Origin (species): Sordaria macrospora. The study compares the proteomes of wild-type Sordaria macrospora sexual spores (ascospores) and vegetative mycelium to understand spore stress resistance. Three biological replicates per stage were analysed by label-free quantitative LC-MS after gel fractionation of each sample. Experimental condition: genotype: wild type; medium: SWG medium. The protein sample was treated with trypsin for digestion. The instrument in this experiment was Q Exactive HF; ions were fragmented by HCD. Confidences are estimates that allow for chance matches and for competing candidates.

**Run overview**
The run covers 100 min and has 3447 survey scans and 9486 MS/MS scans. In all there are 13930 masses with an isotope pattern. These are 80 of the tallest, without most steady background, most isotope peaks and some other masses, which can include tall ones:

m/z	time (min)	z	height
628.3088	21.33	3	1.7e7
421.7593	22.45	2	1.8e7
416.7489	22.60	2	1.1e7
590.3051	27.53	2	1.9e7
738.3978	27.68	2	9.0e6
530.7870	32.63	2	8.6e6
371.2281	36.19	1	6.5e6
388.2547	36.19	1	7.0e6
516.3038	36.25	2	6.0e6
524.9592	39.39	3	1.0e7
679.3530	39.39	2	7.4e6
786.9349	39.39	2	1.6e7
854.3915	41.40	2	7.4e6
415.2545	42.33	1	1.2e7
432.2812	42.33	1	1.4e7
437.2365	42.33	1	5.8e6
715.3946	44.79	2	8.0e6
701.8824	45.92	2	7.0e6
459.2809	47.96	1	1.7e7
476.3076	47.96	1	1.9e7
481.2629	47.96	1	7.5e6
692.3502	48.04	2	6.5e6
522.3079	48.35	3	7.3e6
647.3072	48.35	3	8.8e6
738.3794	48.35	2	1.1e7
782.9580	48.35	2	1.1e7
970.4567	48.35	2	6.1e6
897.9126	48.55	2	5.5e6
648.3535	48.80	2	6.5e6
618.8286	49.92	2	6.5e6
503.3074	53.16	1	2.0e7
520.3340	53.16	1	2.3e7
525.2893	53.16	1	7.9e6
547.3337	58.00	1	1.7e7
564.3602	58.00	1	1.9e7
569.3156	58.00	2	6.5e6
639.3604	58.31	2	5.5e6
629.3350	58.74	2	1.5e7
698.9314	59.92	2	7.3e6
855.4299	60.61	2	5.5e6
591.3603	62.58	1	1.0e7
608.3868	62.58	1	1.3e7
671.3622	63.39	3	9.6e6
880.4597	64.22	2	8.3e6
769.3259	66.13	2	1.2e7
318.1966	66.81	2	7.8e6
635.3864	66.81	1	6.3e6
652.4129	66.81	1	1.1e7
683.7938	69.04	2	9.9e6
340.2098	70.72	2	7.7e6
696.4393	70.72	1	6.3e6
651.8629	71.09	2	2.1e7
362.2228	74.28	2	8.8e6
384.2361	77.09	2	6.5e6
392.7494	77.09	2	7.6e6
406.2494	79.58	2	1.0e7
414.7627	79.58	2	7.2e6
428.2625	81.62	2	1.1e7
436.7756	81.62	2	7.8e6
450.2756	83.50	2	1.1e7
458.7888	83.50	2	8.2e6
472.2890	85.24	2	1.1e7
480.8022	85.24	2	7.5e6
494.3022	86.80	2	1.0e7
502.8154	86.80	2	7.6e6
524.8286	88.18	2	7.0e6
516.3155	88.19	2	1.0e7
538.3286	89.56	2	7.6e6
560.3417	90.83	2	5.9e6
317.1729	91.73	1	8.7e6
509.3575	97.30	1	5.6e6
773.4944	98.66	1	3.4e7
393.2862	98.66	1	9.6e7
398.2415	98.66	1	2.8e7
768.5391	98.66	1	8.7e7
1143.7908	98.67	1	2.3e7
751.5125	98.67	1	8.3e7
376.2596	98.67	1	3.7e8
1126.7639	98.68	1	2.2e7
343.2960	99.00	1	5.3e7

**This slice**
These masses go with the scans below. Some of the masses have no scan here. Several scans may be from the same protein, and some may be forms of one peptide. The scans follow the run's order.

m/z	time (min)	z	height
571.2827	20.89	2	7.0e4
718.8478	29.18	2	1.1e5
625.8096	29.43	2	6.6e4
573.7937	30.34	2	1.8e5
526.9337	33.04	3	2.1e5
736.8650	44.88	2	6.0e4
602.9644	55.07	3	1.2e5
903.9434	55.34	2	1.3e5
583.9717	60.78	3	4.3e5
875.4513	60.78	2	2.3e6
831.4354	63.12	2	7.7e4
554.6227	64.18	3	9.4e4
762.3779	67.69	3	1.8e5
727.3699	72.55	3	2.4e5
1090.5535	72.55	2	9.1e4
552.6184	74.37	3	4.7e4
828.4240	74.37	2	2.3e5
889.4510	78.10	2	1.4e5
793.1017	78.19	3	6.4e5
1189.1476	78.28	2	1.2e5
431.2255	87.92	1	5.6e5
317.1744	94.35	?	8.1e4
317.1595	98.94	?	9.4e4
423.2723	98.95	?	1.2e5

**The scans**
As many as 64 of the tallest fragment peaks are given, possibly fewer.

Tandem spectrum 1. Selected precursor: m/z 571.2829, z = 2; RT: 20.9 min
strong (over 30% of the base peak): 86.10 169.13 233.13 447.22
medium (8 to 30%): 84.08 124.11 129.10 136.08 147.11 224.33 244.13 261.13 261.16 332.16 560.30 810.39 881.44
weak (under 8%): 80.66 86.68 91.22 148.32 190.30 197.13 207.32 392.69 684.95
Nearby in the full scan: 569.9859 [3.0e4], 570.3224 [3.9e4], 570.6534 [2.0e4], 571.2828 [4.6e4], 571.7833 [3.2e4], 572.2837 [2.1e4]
Peaks accounted for: 84.08 = imm(K-NH3), 86.10 = imm(L/I), 129.10 = y1-H2O, 136.08 = imm(Y), 147.11 = y1, 197.13 = b2-CH4SO, 233.13 = a2, 244.13 = y2-NH3, 261.13 = b2, 261.16 = y2, 332.16 = b3, 447.22 = y4, 560.30 = y5, 810.39 = y7, 881.44 = y8
Likeliest peptide: M(ox)IASYIGENK, probability 99%

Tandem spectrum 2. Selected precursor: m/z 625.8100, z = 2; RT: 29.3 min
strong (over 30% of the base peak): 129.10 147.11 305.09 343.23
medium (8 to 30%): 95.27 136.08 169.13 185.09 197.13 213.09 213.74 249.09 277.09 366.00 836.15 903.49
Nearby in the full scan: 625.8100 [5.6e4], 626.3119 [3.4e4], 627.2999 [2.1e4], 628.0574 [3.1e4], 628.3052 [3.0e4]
Peaks accounted for: 129.10 = y1-H2O, 147.11 = y1, 169.13 = internal PV-CO, 197.13 = internal PV, 213.09 = b2-CH4SO, 249.09 = a2, 277.09 = b2, 343.23 = y3, 903.49 = y8
Likeliest peptide: M(ox)EADGFIQPVK, probability 90%

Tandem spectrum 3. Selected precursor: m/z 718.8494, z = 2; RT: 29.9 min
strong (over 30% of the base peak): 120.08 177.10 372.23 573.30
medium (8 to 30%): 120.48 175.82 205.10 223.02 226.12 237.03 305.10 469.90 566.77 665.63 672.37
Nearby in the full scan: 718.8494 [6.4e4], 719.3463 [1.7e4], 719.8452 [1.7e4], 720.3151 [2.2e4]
Peaks accounted for: 120.08 = imm(F), 177.10 = a2, 205.10 = b2, 226.12 = internal PQ, 372.23 = y3, 573.30 = y5, 672.37 = y6
Likeliest peptide: GFGGAM(ox)DLVSNPQK, probability 90%

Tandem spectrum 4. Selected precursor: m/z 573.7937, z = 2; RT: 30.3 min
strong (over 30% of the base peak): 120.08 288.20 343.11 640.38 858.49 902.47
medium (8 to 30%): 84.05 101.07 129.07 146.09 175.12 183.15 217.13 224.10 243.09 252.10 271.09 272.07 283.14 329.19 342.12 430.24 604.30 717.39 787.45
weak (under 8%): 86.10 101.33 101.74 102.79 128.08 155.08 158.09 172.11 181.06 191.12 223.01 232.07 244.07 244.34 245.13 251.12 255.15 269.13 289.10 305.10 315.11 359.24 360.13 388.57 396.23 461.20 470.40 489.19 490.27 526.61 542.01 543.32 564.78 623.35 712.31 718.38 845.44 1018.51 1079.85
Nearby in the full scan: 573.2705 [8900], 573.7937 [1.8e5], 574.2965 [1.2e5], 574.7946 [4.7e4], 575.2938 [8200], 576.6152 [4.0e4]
Peaks accounted for: 84.05 = imm(Q-NH3), 86.10 = imm(L/I), 101.07 = a1, 120.08 = imm(F), 155.08 = internal GP, 158.09 = y1-NH3, 175.12 = y1, 217.13 = internal FP-CO, 232.07 = internal C(cam)A, 245.13 = internal FP, 255.15 = y2-NH3, 271.09 = b2-H2O, 272.07 = b2-NH3, 289.10 = b2, 329.19 = y3, 342.12 = b3-H2O, 343.11 = b3-NH3, 360.13 = b3, 430.24 = y4, 489.19 = b4-H2O, 543.32 = y5, 564.78 = precursor-H2O 2+, 623.35 = y6-NH3, 640.38 = y6, 787.45 = y7, 858.49 = y8, 1018.51 = y9
Likeliest peptide: QC(cam)AFPLTGPR, probability 99%

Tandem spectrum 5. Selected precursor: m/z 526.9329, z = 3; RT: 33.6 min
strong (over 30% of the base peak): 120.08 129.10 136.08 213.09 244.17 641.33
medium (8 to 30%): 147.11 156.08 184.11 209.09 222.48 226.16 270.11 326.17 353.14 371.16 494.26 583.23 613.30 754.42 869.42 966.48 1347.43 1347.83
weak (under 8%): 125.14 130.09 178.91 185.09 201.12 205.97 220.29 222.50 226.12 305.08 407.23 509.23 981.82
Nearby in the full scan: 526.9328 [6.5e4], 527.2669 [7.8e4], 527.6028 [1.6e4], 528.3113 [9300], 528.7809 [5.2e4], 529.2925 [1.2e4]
Peaks accounted for: 120.08 = imm(F), 129.10 = y1-H2O, 130.09 = y1-NH3, 136.08 = imm(Y), 147.11 = y1, 185.09 = internal PD-CO, 213.09 = internal PD, 226.12 = b2-NH3, 226.16 = y2-H2O, 244.17 = y2, 270.11 = internal PDG, 371.16 = internal PDGT, 407.23 = y3, 494.26 = y4, 583.23 = internal PDGTPD, 613.30 = b6, 641.33 = y5, 754.42 = y6, 966.48 = y8
Likeliest peptide: NKPDGTPDIFSYPK, probability 99%

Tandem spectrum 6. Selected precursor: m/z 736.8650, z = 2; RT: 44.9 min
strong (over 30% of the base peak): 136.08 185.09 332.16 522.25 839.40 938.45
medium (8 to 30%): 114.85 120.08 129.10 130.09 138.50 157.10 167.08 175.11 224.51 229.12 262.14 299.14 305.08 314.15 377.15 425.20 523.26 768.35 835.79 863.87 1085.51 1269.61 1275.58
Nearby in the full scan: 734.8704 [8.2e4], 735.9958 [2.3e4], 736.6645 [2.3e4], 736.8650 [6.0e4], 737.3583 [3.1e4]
Peaks accounted for: 129.10 = y1-H2O, 130.09 = y1-NH3, 136.08 = imm(Y), 262.14 = y2, 425.20 = y3, 522.25 = y4
Likeliest peptide: VKEM(ox)AGYRPYDK, probability 45%

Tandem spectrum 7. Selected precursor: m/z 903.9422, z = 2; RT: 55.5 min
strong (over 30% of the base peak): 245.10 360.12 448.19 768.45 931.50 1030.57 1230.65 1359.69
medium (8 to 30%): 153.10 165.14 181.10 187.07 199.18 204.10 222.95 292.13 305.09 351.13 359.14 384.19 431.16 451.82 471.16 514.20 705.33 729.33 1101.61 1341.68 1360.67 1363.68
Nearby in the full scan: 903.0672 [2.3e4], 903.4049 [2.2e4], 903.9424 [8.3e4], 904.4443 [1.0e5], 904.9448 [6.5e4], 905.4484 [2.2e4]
Peaks accounted for: 187.07 = y2-NH3, 199.18 = a2, 204.10 = y2, 245.10 = internal PM(ox), 292.13 = internal GAY, 351.13 = y3, 359.14 = internal PM(ox)N, 384.19 = y4-CH4SO, 431.16 = y4-NH3, 448.19 = y4, 768.45 = b7, 931.50 = b8, 1030.57 = b9, 1101.61 = b10, 1230.65 = b11, 1341.68 = b12-H2O, 1359.69 = b12
Likeliest peptide: LLGAYLHYVAEEPM(ox)NA, probability 99%

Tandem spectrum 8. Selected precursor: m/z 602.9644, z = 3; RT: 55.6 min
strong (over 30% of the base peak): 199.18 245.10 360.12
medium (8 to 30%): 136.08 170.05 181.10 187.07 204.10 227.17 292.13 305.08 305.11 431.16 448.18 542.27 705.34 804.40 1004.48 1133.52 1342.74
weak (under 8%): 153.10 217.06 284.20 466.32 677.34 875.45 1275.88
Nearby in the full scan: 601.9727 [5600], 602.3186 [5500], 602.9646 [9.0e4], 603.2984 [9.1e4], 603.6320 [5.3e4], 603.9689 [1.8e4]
Peaks accounted for: 136.08 = imm(Y), 187.07 = y2-NH3, 199.18 = a2, 204.10 = y2, 227.17 = b2, 245.10 = internal PM(ox), 284.20 = b3, 292.13 = internal GAY, 431.16 = y4-NH3, 448.18 = y4
Likeliest peptide: LLGAYLHYVAEEPM(ox)NA, probability 90%

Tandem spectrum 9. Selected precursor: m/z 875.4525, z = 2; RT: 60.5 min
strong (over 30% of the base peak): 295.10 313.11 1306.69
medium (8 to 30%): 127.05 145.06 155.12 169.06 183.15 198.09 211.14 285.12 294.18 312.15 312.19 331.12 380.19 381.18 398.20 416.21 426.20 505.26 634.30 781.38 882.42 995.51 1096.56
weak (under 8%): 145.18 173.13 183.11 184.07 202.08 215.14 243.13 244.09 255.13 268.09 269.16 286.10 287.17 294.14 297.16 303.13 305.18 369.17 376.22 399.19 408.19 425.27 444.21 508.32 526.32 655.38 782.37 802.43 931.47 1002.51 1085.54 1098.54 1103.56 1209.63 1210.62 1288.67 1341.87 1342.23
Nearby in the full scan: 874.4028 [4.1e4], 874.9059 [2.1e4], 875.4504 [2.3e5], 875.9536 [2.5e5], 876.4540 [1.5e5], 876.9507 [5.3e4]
Peaks accounted for: 127.05 = internal GS-H2O, 145.06 = internal GS, 169.06 = b2-H2O, 183.15 = internal IP-CO, 184.07 = internal GGS-H2O, 202.08 = internal GGS, 211.14 = internal IP, 215.14 = internal IT, 244.09 = b3, 287.17 = y3-H2O, 294.18 = internal PIT-H2O, 303.13 = a4, 305.18 = y3, 312.19 = internal PIT, 313.11 = b4-H2O, 331.12 = b4, 376.22 = y4, 416.21 = a5, 425.27 = internal IPIT, 426.20 = b5-H2O, 444.21 = b5, 505.26 = y5, 526.32 = internal PITLT, 634.30 = y6, 781.38 = y7, 882.42 = y8, 995.51 = y9, 1096.56 = y10, 1209.63 = y11, 1288.67 = y12-H2O, 1306.69 = y12
Likeliest peptide: EGGSIPITLTFEEATGK, probability 99%

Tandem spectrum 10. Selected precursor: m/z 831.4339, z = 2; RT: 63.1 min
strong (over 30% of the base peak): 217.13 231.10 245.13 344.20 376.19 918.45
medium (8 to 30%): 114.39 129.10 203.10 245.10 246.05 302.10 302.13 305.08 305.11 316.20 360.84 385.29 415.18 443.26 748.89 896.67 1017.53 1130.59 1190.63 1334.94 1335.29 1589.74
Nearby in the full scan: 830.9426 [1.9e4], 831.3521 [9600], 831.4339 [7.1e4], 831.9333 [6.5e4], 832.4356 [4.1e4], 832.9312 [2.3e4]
Peaks accounted for: 203.10 = a2, 231.10 = b2, 302.10 = internal ADD, 302.13 = b3, 344.20 = internal PFV, 376.19 = y3, 415.18 = internal ADDL, 443.26 = internal PFVV, 918.45 = y8, 1017.53 = y9
Likeliest peptide: TEAPFVVADDLKPM(ox)L, probability 90%

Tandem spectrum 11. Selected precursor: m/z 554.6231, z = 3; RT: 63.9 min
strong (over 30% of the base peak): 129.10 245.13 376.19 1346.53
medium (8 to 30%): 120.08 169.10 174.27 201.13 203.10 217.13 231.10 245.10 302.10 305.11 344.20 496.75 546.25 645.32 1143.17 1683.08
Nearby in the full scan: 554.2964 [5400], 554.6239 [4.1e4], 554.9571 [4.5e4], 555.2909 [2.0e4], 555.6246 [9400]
Peaks accounted for: 120.08 = imm(F), 203.10 = a2, 231.10 = b2, 302.10 = internal ADD, 344.20 = internal PFV, 376.19 = y3, 546.25 = b5, 645.32 = b6
Likeliest peptide: TEAPFVVADDLKPM(ox)L, probability 90%

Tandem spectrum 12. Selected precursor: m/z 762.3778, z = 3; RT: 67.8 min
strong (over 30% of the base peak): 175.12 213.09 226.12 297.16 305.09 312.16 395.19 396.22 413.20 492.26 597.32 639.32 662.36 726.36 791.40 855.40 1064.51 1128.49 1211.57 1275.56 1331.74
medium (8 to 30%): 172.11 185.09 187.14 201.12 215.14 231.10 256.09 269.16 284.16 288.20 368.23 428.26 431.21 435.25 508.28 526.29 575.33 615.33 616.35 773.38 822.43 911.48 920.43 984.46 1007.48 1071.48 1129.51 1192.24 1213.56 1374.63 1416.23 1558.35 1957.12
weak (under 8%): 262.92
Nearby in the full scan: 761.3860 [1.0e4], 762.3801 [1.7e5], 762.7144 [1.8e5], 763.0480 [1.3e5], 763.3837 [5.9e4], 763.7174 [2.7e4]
Peaks accounted for: 175.12 = y1, 187.14 = internal TL-CO, 201.12 = internal TV, 213.09 = b2-H2O, 215.14 = internal TL, 226.12 = internal APG, 231.10 = b2, 288.20 = y2, 297.16 = internal APGA, 312.16 = b3-H2O, 396.22 = internal PGAAV, 413.20 = b4-H2O, 428.26 = y4-CH4SO, 431.21 = b4, 492.26 = y4, 526.29 = b5-H2O, 597.32 = b6-H2O, 615.33 = b6, 639.32 = y5, 662.36 = y6-CH4SO, 726.36 = y6, 791.40 = y7-CH4SO, 822.43 = b9-H2O, 855.40 = y7, 911.48 = b10, 984.46 = y8, 1007.48 = y9-CH4SO, 1071.48 = y9, 1128.49 = y10, 1211.57 = y11-CH4SO, 1275.56 = y11, 1374.63 = y12
Likeliest peptide: ETVTLAPGAAVFGSEESFGM(ox)IR, probability 99%

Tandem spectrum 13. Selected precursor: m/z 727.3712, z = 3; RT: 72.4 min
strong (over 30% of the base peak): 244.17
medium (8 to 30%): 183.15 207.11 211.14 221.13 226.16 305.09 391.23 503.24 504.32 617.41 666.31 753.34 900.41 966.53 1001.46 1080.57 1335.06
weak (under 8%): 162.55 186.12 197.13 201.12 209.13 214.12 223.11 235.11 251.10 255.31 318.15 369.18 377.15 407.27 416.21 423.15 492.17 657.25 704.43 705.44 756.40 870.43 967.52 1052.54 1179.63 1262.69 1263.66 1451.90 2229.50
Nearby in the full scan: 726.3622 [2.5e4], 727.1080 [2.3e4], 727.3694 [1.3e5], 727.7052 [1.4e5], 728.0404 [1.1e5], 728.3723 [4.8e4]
Peaks accounted for: 183.15 = a2, 186.12 = internal NV-CO, 197.13 = internal PV, 201.12 = internal LS, 207.11 = internal SF-CO, 211.14 = b2, 214.12 = internal NV, 223.11 = internal SY-CO, 226.16 = y2-H2O, 235.11 = internal SF, 244.17 = y2, 251.10 = internal SY, 377.15 = internal FDN, 391.23 = internal PPPV, 407.27 = internal PPVL, 416.21 = y4, 423.15 = internal YSGD, 503.24 = y5, 504.32 = b5, 617.41 = b6, 666.31 = y6, 704.43 = b7, 753.34 = y7, 900.41 = y8, 966.53 = b9, 1001.46 = y9, 1080.57 = b10, 1179.63 = b11, 1262.69 = b12-H2O, 1263.66 = b12-NH3
Likeliest peptide: LPPPVLSFDNVTFSYSGDPK, probability 99%

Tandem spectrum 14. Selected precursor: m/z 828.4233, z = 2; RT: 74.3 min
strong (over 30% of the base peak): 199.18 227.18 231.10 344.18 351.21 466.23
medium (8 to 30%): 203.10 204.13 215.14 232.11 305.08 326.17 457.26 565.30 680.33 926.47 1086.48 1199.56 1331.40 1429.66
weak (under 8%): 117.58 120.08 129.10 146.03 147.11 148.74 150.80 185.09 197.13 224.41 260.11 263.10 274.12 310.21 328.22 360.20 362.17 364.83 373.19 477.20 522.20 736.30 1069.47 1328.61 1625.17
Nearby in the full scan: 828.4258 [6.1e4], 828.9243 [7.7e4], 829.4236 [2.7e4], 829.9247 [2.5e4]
Peaks accounted for: 120.08 = imm(F), 129.10 = y1-H2O, 147.11 = y1, 197.13 = internal IT-H2O, 199.18 = a2, 203.10 = internal TE-CO, 204.13 = y2, 215.14 = internal IT, 227.18 = b2, 231.10 = internal TE, 232.11 = internal C(cam)V-CO, 260.11 = internal C(cam)V, 263.10 = internal FD, 274.12 = internal LC(cam), 310.21 = b3-H2O, 326.17 = internal ITE-H2O, 328.22 = b3, 344.18 = internal ITE, 351.21 = y3, 373.19 = internal LC(cam)V, 457.26 = b4, 466.23 = y4, 565.30 = y5, 680.33 = y6, 926.47 = y8, 1069.47 = y9-NH3, 1086.48 = y9, 1199.56 = y10, 1328.61 = y11, 1429.66 = y12
Likeliest peptide: IITELC(cam)VFDVDFGK, probability 99%

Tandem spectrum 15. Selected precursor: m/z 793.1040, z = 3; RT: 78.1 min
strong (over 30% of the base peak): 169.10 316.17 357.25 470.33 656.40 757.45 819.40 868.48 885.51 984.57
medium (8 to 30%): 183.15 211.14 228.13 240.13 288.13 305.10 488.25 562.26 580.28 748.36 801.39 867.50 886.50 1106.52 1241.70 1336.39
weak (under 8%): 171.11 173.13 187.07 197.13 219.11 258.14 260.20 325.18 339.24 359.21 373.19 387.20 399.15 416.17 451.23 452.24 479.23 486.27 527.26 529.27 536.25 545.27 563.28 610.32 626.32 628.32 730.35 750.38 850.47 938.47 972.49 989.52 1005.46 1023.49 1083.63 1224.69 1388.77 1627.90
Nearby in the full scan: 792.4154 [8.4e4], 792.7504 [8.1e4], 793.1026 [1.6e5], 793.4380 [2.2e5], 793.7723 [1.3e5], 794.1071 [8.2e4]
Peaks accounted for: 169.10 = internal PA, 171.11 = b2, 183.15 = internal IP-CO, 187.07 = internal GE, 211.14 = internal IP, 219.11 = internal AF, 228.13 = internal VQ, 240.13 = internal PAA, 260.20 = y2, 316.17 = internal PAF, 339.24 = y3-H2O, 357.25 = y3, 387.20 = internal PAAF, 470.33 = y4, 479.23 = internal PAFY, 486.27 = b5, 545.27 = internal PAAFGT, 580.28 = internal PAFYT, 656.40 = y6, 750.38 = b7, 757.45 = y7, 867.50 = y8-H2O, 868.48 = y8-NH3, 885.51 = y8, 984.57 = y9, 989.52 = b10, 1083.63 = y10, 1224.69 = y12-NH3, 1241.70 = y12, 1388.77 = y13, 1627.90 = y16
Likeliest peptide: GIPAFYTPAAFGTVVQTGELPLK, probability 99%

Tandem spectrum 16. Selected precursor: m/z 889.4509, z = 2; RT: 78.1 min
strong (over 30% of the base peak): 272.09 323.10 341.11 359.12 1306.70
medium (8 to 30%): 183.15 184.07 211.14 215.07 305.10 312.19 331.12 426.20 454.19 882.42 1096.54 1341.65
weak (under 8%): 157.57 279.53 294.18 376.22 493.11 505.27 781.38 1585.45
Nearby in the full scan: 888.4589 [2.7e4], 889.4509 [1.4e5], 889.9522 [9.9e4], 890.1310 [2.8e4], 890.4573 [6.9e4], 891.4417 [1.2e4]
Compared with scan 9, this peptide measures about 28.00 Da heavier. Shared peaks include that scan's y4, y5, y7, y8, y10 and y12. Moved by the same mass: that scan's b3 to 272.09, b4 to 359.12.
Peaks accounted for: 183.15 = internal IP-CO, 211.14 = internal IP, 215.07 = b2, 272.09 = b3, 294.18 = internal PIT-H2O, 312.19 = internal PIT, 331.12 = a4, 341.11 = b4-H2O, 359.12 = b4, 376.22 = y4, 454.19 = b5-H2O, 505.27 = y5, 781.38 = y7, 882.42 = y8, 1096.54 = y10, 1306.70 = y12
Likeliest peptide: (fo)-EGGSIPITLTFEEATGK, probability 90%

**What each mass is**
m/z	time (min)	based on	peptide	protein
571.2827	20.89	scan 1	M(ox)IASYIGENK	Succinyl-CoA:3-ketoacid-coenzyme A transferase (A0A8S8ZW97)
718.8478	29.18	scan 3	GFGGAM(ox)DLVSNPQK	Succinyl-CoA:3-ketoacid-coenzyme A transferase (A0A8S8ZW97)
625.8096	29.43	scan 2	M(ox)EADGFIQPVK	ABC transporter domain-containing protein (A0A8S8ZWU8)
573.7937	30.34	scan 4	QC(cam)AFPLTGPR	Succinyl-CoA:3-ketoacid-coenzyme A transferase (A0A8S8ZW97)
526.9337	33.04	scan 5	NKPDGTPDIFSYPK	Succinyl-CoA:3-ketoacid-coenzyme A transferase (A0A8S8ZW97)
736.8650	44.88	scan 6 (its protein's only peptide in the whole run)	VKEM(ox)AGYRPYDK (only a guess)	Bilirubin oxidase (A0A8S9A408), if the peptide is right (rests on one peptide)
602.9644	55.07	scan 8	LLGAYLHYVAEEPM(ox)NA	Peptidase M20 dimerisation domain-containing protein (A0A8S8ZS56)
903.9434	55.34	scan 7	LLGAYLHYVAEEPM(ox)NA	Peptidase M20 dimerisation domain-containing protein (A0A8S8ZS56)
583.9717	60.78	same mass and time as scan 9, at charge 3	EGGSIPITLTFEEATGK	Peptidase M20 dimerisation domain-containing protein (A0A8S8ZS56)
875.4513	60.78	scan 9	EGGSIPITLTFEEATGK	Peptidase M20 dimerisation domain-containing protein (A0A8S8ZS56)
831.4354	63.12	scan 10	TEAPFVVADDLKPM(ox)L	Succinyl-CoA:3-ketoacid-coenzyme A transferase (A0A8S8ZW97)
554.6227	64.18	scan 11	TEAPFVVADDLKPM(ox)L	Succinyl-CoA:3-ketoacid-coenzyme A transferase (A0A8S8ZW97)
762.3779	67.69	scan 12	ETVTLAPGAAVFGSEESFGM(ox)IR	Succinyl-CoA:3-ketoacid-coenzyme A transferase (A0A8S8ZW97)
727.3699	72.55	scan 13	LPPPVLSFDNVTFSYSGDPK	ABC transporter domain-containing protein (A0A8S8ZWU8)
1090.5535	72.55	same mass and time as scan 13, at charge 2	LPPPVLSFDNVTFSYSGDPK	ABC transporter domain-containing protein (A0A8S8ZWU8)
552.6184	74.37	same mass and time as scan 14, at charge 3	IITELC(cam)VFDVDFGK	Succinyl-CoA:3-ketoacid-coenzyme A transferase (A0A8S8ZW97)
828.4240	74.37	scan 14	IITELC(cam)VFDVDFGK	Succinyl-CoA:3-ketoacid-coenzyme A transferase (A0A8S8ZW97)
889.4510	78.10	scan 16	(fo)-EGGSIPITLTFEEATGK	Peptidase M20 dimerisation domain-containing protein (A0A8S8ZS56)
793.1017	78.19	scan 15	GIPAFYTPAAFGTVVQTGELPLK	Succinyl-CoA:3-ketoacid-coenzyme A transferase (A0A8S8ZW97)
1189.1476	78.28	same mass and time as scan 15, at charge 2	GIPAFYTPAAFGTVVQTGELPLK	Succinyl-CoA:3-ketoacid-coenzyme A transferase (A0A8S8ZW97)
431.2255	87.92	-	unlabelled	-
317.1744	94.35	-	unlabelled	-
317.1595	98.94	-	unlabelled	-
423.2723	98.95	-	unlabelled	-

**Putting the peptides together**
- Scans 1, 3, 4, 5, 10, 11, 12, 14 and 15: 8 peptides of Succinyl-CoA:3-ketoacid-coenzyme A transferase (SMACR_05910, A0A8S8ZW97). These scans cover residues 108-117, 148-184, 369-390, 421-434, 455-464, 469-482 and 502-516 of its 516 residues.
- Scans 2 and 13: 2 peptides of ABC transporter domain-containing protein (SMACR_05099, A0A8S8ZWU8). These scans cover residues 362-372 and 387-406 of its 613 residues.
- Scans 7, 8, 9 and 16: 2 peptides of Peptidase M20 dimerisation domain-containing protein (SMACR_06937, A0A8S8ZS56). These scans cover residues 470-486 and 518-533 of its 533 residues.